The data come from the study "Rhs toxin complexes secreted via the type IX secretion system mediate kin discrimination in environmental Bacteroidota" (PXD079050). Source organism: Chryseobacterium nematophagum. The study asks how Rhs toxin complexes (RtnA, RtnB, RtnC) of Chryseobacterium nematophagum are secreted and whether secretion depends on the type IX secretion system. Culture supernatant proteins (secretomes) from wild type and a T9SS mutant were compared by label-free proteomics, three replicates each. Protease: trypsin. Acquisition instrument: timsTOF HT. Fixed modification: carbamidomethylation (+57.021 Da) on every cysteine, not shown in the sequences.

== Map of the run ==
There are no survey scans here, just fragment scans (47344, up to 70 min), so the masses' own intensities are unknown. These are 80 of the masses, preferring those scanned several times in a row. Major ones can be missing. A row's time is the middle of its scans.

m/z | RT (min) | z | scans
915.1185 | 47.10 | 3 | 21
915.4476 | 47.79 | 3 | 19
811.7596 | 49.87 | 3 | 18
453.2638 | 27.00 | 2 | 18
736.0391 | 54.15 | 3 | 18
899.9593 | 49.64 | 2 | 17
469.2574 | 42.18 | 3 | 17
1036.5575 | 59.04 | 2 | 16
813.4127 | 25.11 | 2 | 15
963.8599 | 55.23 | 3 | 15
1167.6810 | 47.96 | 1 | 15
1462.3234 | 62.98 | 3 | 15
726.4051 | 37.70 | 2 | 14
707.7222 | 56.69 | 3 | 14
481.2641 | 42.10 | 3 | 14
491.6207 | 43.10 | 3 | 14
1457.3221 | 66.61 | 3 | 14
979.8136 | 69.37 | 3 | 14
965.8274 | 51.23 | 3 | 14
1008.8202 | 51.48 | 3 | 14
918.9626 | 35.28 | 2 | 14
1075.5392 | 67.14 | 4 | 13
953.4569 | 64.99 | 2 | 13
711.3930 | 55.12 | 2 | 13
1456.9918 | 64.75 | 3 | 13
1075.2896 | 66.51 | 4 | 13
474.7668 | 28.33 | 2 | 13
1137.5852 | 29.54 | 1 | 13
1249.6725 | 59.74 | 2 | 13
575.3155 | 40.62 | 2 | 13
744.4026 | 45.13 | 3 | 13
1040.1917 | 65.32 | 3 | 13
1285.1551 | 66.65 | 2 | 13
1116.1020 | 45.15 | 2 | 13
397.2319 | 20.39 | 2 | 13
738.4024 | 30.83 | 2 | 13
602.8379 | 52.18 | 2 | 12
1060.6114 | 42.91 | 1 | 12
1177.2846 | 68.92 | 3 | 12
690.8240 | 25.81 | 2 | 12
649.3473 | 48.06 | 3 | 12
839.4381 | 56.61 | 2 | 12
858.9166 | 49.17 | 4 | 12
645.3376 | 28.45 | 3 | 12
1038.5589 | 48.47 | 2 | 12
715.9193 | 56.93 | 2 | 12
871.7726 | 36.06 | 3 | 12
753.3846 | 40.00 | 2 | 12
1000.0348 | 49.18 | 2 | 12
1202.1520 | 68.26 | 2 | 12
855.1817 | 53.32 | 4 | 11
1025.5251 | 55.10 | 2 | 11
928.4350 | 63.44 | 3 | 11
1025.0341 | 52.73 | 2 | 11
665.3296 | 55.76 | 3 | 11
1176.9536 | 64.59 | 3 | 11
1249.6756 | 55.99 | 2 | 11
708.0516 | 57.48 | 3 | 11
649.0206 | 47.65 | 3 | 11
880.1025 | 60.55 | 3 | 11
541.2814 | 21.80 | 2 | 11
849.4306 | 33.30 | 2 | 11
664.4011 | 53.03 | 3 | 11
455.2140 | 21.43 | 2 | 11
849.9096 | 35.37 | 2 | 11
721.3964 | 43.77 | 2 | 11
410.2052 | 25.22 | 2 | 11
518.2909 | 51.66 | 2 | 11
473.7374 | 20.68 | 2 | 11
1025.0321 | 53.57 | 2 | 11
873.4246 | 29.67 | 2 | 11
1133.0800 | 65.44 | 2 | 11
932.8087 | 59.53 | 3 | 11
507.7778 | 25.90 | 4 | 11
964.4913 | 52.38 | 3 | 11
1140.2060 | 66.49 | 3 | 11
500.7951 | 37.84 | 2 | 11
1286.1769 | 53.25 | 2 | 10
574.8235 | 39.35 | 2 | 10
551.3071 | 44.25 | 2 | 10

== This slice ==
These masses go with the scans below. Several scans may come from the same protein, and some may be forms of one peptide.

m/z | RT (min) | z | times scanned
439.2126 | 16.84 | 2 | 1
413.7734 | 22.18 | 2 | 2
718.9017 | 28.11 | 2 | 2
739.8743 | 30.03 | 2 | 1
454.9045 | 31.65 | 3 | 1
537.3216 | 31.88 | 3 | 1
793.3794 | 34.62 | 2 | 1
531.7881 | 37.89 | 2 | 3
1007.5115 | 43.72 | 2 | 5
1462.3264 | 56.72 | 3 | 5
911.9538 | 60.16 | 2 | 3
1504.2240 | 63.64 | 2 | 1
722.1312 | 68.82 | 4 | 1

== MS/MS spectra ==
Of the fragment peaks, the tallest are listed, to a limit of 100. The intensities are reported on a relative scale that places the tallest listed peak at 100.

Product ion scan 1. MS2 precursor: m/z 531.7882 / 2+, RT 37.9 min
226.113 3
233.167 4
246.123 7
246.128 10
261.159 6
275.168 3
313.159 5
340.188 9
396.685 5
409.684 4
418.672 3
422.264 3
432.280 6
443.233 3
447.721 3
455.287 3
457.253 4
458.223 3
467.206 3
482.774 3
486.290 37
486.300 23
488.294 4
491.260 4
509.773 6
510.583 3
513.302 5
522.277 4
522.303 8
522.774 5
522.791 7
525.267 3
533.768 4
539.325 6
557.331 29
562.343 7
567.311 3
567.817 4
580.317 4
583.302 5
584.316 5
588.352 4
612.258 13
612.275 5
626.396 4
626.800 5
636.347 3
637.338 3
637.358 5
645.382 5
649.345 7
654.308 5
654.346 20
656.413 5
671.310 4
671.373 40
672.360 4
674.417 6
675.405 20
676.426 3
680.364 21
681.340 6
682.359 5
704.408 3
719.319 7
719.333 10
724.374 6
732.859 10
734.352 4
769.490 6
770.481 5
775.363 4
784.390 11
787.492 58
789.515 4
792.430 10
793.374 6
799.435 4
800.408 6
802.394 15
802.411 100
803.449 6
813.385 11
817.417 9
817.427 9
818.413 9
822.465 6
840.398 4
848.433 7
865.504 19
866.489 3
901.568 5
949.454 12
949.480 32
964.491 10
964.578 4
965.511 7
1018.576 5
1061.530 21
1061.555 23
Leading candidate: LFMNAPEIK
Probability correct: 99%
Alternatives: n/a
Labelled peaks: y7+ (802.41); y6+ (671.37); y4+ (486.29); y8+ (949.48); y5+ (557.33); y6-NH3+ (654.35); y7-H2O+ (784.39); internal-PEI (340.19); b2+ (261.16); y5-H2O+ (539.33); precursor-H2O++ (522.77); a2+ (233.17)

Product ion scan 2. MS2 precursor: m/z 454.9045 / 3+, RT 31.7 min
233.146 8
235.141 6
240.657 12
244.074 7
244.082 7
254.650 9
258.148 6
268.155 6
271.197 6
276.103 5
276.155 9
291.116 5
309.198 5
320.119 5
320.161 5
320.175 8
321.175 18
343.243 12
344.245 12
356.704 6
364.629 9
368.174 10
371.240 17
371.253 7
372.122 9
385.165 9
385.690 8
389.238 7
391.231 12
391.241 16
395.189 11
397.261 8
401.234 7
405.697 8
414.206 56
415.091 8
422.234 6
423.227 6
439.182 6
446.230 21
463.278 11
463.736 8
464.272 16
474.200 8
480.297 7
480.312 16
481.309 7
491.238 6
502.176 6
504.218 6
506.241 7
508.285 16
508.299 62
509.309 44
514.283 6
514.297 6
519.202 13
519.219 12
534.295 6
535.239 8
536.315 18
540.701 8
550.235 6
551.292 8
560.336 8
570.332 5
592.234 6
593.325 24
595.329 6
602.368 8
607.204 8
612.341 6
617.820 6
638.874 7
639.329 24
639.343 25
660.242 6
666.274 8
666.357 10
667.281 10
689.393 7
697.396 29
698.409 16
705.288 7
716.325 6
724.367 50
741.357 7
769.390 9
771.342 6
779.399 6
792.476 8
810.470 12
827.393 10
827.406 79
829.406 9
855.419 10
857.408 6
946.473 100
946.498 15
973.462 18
Leading candidate: RLTHMMGFLEK
Probability correct: 99%
Alternatives: n/a
Labelled peaks: b7+ (827.41); b4+ (508.30); b7++ (414.21); y6+ (724.37); b5+ (639.34); y5+ (593.33); y4+ (536.32); b3+ (371.24); a3+ (343.24); y7+ (855.42); y2+ (276.16); b4++ (254.65); b6++ (385.69); b5++ (320.18); b7-NH3++ (405.70); y3+ (389.24); y2-H2O+ (258.15)

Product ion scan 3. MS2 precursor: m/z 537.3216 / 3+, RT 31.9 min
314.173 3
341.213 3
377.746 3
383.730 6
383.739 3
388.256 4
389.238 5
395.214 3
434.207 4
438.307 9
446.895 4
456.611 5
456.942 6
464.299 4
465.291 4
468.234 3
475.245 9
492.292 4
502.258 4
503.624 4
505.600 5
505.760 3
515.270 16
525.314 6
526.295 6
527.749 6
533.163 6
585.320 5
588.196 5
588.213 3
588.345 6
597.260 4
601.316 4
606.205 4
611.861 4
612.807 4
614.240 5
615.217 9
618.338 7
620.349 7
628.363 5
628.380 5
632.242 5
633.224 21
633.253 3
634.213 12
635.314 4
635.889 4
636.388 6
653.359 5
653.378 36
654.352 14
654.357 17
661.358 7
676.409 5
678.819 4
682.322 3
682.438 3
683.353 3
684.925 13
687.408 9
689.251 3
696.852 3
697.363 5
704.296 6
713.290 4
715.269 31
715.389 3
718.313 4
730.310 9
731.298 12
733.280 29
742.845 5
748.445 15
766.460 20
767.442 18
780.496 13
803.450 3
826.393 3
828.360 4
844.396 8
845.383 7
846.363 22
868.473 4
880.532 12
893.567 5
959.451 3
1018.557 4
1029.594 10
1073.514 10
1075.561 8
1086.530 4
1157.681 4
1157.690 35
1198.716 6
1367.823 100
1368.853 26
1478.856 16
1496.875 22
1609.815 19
Leading candidate: IEPIKVKDVIEAQK
Probability correct: 99%
Alternatives: n/a
Labelled peaks: y12+ (1367.82); y10+ (1157.69); y13+ (1496.88); y13-H2O+ (1478.86); y9+ (1029.59); y4+ (475.25); internal-PIKV (438.31); y6+ (687.41); y5+ (588.35); y12+++ 13C (456.94); y11++ 13C (636.39); y12+++ (456.61); y11++ (635.89); internal-IEA (314.17)

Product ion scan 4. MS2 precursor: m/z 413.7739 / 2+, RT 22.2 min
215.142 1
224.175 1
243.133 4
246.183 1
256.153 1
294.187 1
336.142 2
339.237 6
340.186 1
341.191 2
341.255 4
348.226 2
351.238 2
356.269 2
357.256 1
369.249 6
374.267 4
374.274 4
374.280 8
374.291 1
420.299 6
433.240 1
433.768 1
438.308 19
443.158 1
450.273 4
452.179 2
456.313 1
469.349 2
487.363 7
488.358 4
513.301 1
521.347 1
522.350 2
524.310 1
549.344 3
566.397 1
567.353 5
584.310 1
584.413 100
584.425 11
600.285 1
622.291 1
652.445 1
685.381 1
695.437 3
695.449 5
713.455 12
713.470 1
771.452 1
Compared with scan 3, the neutral mass is about 783.41 Da lighter. Shifted by that mass: that scan's y9+ to 246.18 (y2+ here), y10+ to 374.27 (y3+ here), y12+ to 584.41 (y5+ here), y13+ to 713.46 (y6+ here).
Leading candidate: IEPIKVK
Probability correct: 99%
Alternatives: n/a
Labelled peaks: y5+ (584.41); internal-PIKV (438.31); y6+ (713.46); y4+ (487.36); internal-PIK (339.24); y6-H2O+ (695.45); y3+ (374.27); internal-IKV (341.26); b2+ (243.13); y6-H2O++ (348.23); y4-H2O+ (469.35); y2+ (246.18); a2+ (215.14); y3-NH3+ (357.26); b3+ (340.19)

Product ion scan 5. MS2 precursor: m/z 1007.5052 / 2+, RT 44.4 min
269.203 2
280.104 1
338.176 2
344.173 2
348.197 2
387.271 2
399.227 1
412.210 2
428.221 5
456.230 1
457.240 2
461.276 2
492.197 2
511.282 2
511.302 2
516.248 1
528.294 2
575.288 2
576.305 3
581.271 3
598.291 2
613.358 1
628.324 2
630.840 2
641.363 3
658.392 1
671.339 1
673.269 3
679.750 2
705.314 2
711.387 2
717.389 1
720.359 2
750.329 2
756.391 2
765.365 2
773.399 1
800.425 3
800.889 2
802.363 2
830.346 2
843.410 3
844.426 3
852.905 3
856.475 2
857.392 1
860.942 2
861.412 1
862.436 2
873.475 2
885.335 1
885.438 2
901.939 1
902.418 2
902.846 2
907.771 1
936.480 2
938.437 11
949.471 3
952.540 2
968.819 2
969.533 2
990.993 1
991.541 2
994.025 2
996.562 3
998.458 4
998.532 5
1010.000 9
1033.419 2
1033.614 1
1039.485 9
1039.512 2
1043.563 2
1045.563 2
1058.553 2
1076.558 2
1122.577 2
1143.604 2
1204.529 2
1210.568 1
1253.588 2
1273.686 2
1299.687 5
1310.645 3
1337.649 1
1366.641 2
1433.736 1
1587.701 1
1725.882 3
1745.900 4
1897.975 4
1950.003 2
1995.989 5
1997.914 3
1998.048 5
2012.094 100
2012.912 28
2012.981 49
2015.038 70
Leading candidate: YLAIDQGTITPM(+15.99)IENYR
Probability correct: 90%
Alternatives: n/a
Labelled peaks: y7+ (938.44); y8+ (1039.49); y4+ (581.27); y11+ (1310.65); b5+ (576.31); b8-H2O+ (844.43); b10-H2O+ (1058.55); b10+ (1076.56); b8+ (862.44); b4+ (461.28); b3+ (348.20); y2+ (338.18); b13+ (1433.74)
Apparently also in the isolation window: GKGDVAIAGTVPLDIVNESR (2+), giving b5+ (457.24); b7+ (641.36); y6+ (717.39); b11+ (969.53); y12+ (1299.69)

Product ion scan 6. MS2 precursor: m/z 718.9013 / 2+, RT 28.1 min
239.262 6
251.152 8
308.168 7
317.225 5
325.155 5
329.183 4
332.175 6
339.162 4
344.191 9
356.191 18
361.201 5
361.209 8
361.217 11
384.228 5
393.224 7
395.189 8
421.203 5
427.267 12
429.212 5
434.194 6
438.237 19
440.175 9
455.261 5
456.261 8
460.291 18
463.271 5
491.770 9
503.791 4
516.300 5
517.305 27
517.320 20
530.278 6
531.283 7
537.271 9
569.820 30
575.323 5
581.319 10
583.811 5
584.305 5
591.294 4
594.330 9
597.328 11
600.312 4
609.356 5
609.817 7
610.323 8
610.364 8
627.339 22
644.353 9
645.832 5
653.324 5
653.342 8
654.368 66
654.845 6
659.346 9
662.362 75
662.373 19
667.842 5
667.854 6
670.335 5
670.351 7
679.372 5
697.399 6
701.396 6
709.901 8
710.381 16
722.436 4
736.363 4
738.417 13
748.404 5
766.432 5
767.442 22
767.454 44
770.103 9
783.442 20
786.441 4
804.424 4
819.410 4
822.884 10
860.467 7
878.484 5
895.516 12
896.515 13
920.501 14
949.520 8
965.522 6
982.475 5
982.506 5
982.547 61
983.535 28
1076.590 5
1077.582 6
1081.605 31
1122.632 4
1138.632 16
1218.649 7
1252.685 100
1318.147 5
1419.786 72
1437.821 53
Leading candidate: IANGVSQLHGVVSR
Probability correct: 99%
Alternatives: n/a
Labelled peaks: y12+ (1252.69); y13++ (662.36); y6+ (654.37); y9+ (982.55); y7+ (767.45); y10+ (1081.61); y11++ (569.82); y5+ (517.31); b8+ (783.44); b5-NH3+ (438.24); y4+ (460.29); b4+ (356.19); y11+ (1138.63); precursor-NH3++ (710.38); b9+ (920.50); y8+ 13C (896.52); y8+ (895.52); a5+ (427.27); y3+ (361.22); y3-NH3+ (344.19); y9++ (491.77); y13-H2O++ (653.34); precursor-H2O++ (709.90); internal-LH (251.15); internal-HGVV (393.22); b7+ (670.35); b11-NH3++ (530.28); y9-NH3+ (965.52); y7++ (384.23); b11+ (1076.59); b7-NH3+ (653.32); y8-NH3+ (878.48); b5+ (455.26); internal-SQL (329.18); b4-NH3+ (339.16)

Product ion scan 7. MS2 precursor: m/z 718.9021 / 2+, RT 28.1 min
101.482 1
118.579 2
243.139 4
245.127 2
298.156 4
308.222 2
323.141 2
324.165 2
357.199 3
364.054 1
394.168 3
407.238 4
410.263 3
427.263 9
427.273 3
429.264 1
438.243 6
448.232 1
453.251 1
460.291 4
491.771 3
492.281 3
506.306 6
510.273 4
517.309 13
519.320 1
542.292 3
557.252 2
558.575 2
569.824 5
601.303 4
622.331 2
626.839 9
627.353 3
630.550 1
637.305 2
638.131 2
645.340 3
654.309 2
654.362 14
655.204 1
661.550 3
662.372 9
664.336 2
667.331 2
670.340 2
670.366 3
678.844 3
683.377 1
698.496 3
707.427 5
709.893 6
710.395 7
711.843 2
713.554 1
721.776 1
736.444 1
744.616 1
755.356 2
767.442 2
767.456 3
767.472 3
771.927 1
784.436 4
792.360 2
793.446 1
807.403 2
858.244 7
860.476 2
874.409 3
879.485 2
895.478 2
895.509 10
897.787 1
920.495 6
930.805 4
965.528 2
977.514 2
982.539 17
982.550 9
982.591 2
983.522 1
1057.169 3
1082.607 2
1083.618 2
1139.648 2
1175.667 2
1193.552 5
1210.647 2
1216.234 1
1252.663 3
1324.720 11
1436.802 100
Same precursor as scan 6 and at about the same time. Shared peaks include scan 6's y6+, y7+, y8+, y9+, y9++, y11++, y12+ and y13++.
Leading candidate: IANGVSQLHGVVSR
Probability correct: 99%
Alternatives: n/a
Labelled peaks: precursor+ (1436.80); y9+ (982.54); y6+ (654.36); y5+ (517.31); y8+ (895.51); y12++ (626.84); y13++ (662.37); precursor-NH3++ (710.40); b9+ (920.50); b5-NH3+ (438.24); precursor-H2O++ (709.89); y11++ (569.82); y4+ (460.29); internal-LHGV (407.24); b6+ (542.29); y9++ (491.77); y7+ (767.46); y12+ (1252.66); b10+ (977.51); b7+ (670.34); y9-NH3+ (965.53); y2-NH3+ (245.13); b12+ (1175.67)

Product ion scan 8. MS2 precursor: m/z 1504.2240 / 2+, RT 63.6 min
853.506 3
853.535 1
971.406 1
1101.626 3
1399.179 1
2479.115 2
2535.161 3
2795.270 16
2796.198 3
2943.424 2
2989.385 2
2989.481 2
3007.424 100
Leading candidate: LVPYGPLLFTPAM(+15.99)MGVNYGQACFEGMK
Probability correct: 20%
Alternatives: LVPYGPLLFTPAMM(+15.99)GVNYGQACFEGMK (20%); LVPYGPLLFTPAMMGVNYGQACFEGM(+15.99)K (15%)
The fragments leave the site open.
Labelled peaks, taking the likeliest candidate: precursor+ (3007.42); y25+ (2795.27); y23+ (2535.16); b8+ (853.51); b10+ (1101.63)

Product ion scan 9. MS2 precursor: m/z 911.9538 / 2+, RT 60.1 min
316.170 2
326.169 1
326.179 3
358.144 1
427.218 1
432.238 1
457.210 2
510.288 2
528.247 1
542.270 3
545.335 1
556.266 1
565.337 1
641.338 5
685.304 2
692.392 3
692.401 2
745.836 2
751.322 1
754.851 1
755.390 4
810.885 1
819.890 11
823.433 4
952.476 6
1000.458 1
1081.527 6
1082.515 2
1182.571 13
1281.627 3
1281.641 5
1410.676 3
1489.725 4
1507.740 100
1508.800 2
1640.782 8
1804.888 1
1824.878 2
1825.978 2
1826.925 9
Leading candidate: LAMPEVTEEMFLDGLK
Probability correct: 99%
Alternatives: n/a
Labelled peaks: y13+ (1507.74); y10+ (1182.57); y14++ (819.89); y8+ (952.48); y9+ (1081.53); b6+ (641.34); y11+ (1281.64); y7+ (823.43); y13-H2O+ (1489.73); y12+ (1410.68); b5+ (542.27); y6+ (692.40); b3+ (316.17); internal-PEVTEE (685.30); internal-MPEV (457.21); internal-MPE (358.14); y5+ (545.34); internal-PEV (326.17); y4+ (432.24); internal-PEVT (427.22); y14-H2O++ (810.89); b9+ (1000.46); internal-PEVTE (556.27)

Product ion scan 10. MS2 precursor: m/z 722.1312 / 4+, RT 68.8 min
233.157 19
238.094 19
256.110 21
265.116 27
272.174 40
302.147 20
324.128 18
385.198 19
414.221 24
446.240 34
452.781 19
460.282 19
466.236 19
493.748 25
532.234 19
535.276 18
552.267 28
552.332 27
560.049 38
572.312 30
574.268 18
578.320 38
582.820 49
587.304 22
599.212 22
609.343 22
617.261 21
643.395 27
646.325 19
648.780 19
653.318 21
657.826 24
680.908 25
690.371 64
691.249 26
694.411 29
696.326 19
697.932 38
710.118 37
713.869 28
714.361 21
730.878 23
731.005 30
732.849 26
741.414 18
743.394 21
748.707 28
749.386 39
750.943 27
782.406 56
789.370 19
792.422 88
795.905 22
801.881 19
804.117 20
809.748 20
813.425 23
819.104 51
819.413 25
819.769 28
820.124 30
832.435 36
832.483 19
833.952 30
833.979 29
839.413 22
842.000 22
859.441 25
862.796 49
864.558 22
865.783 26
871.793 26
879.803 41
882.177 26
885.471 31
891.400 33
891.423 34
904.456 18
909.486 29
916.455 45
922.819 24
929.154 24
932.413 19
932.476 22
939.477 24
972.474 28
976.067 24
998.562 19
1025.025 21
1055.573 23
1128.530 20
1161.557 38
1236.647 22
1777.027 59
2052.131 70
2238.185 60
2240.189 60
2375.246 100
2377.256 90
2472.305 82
Leading candidate: NWIPHGEGMSLYIRPLIFATEEALK
Probability correct: 99%
Alternatives: n/a
Labelled peaks: y21+ (2375.25); y21+++ (792.42); y22+ (2472.31); y18+ (2052.13); y6+ (690.37); y20+ (2238.19); y15+ (1777.03); b8+ (891.40); y12++ (694.41); b14+++ (552.27); y13++ (750.94); b14-NH3++ (819.41); b3+ (414.22); y22++ (1236.65); y7-H2O+ (743.39); y4+ (460.28); y14++ (832.48)

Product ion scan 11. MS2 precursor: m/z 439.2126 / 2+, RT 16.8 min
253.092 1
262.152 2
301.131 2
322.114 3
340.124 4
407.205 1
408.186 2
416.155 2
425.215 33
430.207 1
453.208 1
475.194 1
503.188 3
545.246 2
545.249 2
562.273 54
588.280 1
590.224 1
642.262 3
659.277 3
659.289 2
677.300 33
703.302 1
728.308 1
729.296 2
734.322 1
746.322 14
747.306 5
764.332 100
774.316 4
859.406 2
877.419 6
Leading candidate: ISDHYSR
Probability correct: 99%
Alternatives: n/a
Labelled peaks: y6+ (764.33); y4+ (562.27); y3+ (425.22); y5+ (677.30); y6-H2O+ (746.32); precursor+ (877.42); y6-NH3+ (747.31); internal-SDH (340.12); internal-SDH-H2O (322.11); internal-SDHY (503.19); y5-H2O+ (659.29); y2+ (262.15); y4-NH3+ (545.25); internal-DHY (416.16); y3-NH3+ (408.19); internal-HY (301.13); b4+ (453.21); internal-DH (253.09); b6+ (703.30); y3-H2O+ (407.21); precursor-H2O++ (430.21)

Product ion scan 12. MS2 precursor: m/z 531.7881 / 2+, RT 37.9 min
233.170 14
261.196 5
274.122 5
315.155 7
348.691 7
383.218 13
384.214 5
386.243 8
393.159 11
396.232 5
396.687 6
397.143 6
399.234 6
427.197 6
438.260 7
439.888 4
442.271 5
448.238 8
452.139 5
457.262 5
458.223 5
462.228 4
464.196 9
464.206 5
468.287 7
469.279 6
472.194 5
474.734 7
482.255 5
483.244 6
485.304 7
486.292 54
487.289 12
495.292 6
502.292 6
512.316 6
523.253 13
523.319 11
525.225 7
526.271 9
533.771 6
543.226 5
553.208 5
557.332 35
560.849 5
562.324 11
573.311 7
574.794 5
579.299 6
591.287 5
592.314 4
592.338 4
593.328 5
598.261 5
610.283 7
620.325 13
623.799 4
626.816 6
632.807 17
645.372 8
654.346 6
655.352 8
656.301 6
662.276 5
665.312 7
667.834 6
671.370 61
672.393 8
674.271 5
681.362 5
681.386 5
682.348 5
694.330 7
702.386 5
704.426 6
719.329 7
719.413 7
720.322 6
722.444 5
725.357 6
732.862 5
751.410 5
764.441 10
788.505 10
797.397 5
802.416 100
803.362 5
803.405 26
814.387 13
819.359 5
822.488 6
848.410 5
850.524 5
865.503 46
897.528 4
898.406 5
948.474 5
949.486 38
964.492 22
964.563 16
Same precursor as scan 1 and at about the same time. Shared peaks include scan 1's y4+, y5+, y6+, y7+ and y8+.
Leading candidate: LFMNAPEIK
Probability correct: 99%
Alternatives: n/a
Labelled peaks: y7+ (802.42); y6+ (671.37); y4+ (486.29); y8+ (949.49); y5+ (557.33); internal-FMN (393.16); internal-FMNA (464.20); y4-H2O+ (468.29); y6-NH3+ (654.35); b7+ (803.36)

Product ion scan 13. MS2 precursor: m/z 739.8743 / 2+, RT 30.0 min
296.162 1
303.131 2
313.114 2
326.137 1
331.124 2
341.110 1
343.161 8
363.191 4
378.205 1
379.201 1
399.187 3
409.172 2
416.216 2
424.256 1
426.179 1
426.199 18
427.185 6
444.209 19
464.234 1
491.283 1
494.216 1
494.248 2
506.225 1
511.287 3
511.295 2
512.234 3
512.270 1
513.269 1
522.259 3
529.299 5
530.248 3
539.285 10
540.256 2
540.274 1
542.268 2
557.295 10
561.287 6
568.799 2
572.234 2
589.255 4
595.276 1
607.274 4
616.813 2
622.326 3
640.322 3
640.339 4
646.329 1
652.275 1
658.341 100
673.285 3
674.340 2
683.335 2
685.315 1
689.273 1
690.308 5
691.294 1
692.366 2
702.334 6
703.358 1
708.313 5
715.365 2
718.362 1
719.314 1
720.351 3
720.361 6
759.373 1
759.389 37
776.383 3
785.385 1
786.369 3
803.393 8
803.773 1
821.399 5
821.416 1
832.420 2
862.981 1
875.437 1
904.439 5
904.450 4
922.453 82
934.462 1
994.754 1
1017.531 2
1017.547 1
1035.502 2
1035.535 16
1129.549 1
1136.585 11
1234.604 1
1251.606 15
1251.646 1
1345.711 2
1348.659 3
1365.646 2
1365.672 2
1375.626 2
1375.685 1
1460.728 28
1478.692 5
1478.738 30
Leading candidate: INDTIYTPPTSEK
Probability correct: 99%
Alternatives: n/a
Labelled peaks: y6+ (658.34); y8+ (922.45); y7+ (759.39); precursor+ (1478.74); b4+ (444.21); b4-H2O+ (426.20); y9+ (1035.54); y11+ (1251.61); y10+ (1136.59); b5+ (557.30); b5-H2O+ (539.29); b7-H2O+ (803.39); b3+ (343.16); b6-H2O+ (702.33); y5+ (561.29); b4-NH3+ (427.19); b6+ (720.36); a5+ (529.30); y8-H2O+ (904.44); b7+ (821.40); y3+ (363.19); internal-PPTSE (512.23); y6-H2O+ (640.32); y12+ (1365.65); internal-NDT-H2O (313.11); y12++ (683.34); a4+ (416.22); y9-H2O+ (1017.53); a6+ (692.37); internal-NDT (331.12); y10++ (568.80); b5-NH3+ (540.27); y11-NH3+ (1234.60); internal-TIY (378.21); b3-NH3+ (326.14); internal-TPP (296.16); y4+ (464.23)

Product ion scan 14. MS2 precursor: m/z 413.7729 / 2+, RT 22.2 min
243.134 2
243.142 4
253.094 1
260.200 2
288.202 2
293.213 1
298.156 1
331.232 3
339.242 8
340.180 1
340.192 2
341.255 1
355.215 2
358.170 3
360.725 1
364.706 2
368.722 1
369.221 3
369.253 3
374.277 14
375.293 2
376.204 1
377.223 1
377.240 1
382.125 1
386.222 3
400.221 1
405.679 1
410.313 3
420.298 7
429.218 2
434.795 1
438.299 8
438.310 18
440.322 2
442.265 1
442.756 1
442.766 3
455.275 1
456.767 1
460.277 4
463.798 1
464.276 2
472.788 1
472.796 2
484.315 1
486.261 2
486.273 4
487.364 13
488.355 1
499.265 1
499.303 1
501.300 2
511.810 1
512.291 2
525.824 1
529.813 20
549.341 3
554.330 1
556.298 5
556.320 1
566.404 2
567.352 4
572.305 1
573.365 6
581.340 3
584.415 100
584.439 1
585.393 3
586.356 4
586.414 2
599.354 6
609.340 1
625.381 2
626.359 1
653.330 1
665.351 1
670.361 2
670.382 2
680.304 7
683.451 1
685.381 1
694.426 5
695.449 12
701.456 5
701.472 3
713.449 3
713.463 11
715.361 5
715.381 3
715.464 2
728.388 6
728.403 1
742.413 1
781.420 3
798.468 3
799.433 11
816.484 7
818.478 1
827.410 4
Same precursor as scan 4 and at about the same time. The peaks in common include that scan's b2+, b3+, y3+, y4+, y5+ and y6+.
Leading candidate: IEPIKVK
Probability correct: 75%
Alternatives: n/a
Labelled peaks: y5+ (584.42); internal-PIKV (438.31); y3+ (374.28); y4+ (487.36); y6-H2O+ (695.45); internal-PIK (339.24); y6+ (713.45); b2+ (243.13); b3+ (340.19); internal-IKV (341.26)

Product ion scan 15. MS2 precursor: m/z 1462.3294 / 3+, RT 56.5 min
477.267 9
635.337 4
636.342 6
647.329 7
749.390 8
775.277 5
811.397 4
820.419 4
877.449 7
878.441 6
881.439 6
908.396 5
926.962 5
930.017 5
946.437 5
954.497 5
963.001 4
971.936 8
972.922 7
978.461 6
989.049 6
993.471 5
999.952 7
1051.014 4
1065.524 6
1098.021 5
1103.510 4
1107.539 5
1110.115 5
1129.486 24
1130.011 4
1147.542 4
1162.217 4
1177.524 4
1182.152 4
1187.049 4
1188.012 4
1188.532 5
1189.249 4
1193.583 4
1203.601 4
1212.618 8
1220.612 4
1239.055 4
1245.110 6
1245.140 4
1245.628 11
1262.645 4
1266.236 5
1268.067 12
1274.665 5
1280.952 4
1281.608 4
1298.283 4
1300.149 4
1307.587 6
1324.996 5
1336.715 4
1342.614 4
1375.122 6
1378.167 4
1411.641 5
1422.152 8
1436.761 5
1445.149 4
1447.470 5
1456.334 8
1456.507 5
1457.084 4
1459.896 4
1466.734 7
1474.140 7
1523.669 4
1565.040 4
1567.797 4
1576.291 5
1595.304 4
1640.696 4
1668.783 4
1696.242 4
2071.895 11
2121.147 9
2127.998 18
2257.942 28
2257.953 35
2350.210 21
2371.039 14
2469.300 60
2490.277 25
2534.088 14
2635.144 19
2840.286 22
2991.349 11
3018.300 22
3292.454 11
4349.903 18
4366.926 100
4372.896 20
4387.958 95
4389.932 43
Leading candidate: not identified

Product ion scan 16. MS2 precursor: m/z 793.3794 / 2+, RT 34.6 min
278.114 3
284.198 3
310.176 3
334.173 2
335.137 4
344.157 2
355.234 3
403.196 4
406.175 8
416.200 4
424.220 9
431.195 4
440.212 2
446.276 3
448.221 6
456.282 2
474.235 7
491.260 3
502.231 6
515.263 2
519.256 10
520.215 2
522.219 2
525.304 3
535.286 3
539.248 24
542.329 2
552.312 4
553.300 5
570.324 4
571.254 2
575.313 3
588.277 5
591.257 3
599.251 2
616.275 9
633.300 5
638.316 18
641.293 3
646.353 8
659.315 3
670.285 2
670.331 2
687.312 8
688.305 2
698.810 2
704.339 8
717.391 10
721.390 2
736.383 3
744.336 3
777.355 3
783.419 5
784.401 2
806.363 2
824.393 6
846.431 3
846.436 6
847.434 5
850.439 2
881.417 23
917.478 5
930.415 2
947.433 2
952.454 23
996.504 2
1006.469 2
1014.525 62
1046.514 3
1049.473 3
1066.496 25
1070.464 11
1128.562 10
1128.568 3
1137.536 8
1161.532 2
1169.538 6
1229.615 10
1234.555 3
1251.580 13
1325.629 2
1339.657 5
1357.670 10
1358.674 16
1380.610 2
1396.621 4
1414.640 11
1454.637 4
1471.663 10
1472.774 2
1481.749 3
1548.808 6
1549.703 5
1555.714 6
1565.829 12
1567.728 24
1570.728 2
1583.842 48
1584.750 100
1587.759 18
Leading candidate: no confident match
Seems to contain ions of: IGYNANAGWVDNYK (2+), giving y2+ (310.18); b3+ (334.17); y3+ (424.22); b4+ (448.22); b5+ (519.26); y4+ (539.25); b6+ (633.30); y5+ (638.32); b7+ (704.34); y6+ (824.39); y7+ (881.42); b9+ (947.43); y8+ (952.45); y9+ (1066.50); y10+ (1137.54); b11+ (1161.53); y11+ (1251.58); y12+ (1414.64); y13+ (1471.66)

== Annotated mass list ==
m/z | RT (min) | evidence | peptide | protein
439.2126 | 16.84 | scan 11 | ISDHYSR | Branched-chain-amino-acid aminotransferase (A0A3M7LCS0)
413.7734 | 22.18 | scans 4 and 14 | IEPIKVK | Branched-chain-amino-acid aminotransferase (A0A3M7LCS0)
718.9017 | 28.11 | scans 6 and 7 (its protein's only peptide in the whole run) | IANGVSQLHGVVSR | glgP (rests on one peptide)
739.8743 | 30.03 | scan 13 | INDTIYTPPTSEK | Branched-chain-amino-acid aminotransferase (A0A3M7LCS0)
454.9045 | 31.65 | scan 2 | RLTHMMGFLEK | Beta-glucosidase (A0A3M7L715)
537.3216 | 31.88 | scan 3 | IEPIKVKDVIEAQK | Branched-chain-amino-acid aminotransferase (A0A3M7LCS0)
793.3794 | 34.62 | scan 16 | unknown | -
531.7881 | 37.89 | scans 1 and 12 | LFMNAPEIK | Beta-glucosidase (A0A3M7L715)
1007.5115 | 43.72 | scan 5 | YLAIDQGTITPM(+15.99)IENYR | Beta-glucosidase (A0A3M7L715)
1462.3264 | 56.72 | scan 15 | unknown | -
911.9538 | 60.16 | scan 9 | LAMPEVTEEMFLDGLK | Branched-chain-amino-acid aminotransferase (A0A3M7LCS0)
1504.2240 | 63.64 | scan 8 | LVPYGPLLFTPAM(+15.99)MGVNYGQACFEGMK (only a guess) | Branched-chain-amino-acid aminotransferase (A0A3M7LCS0), if the peptide is right
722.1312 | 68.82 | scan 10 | NWIPHGEGMSLYIRPLIFATEEALK | Branched-chain-amino-acid aminotransferase (A0A3M7LCS0)

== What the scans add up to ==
- Scans 1, 2, 5 and 12: 3 peptides of Beta-glucosidase (D1632_13005, A0A3M7L715). These scans cover residues 113-123, 415-431 and 438-446 of its 462 residues.
- Scans 3, 4, 9, 10, 11 and 13: 6 peptides of Branched-chain-amino-acid aminotransferase (D1632_09780, A0A3M7LCS0). These scans cover residues 98-113, 121-145, 173-179, 235-247 and 270-283 of its 357 residues. Scans 8 and 14 may belong here too.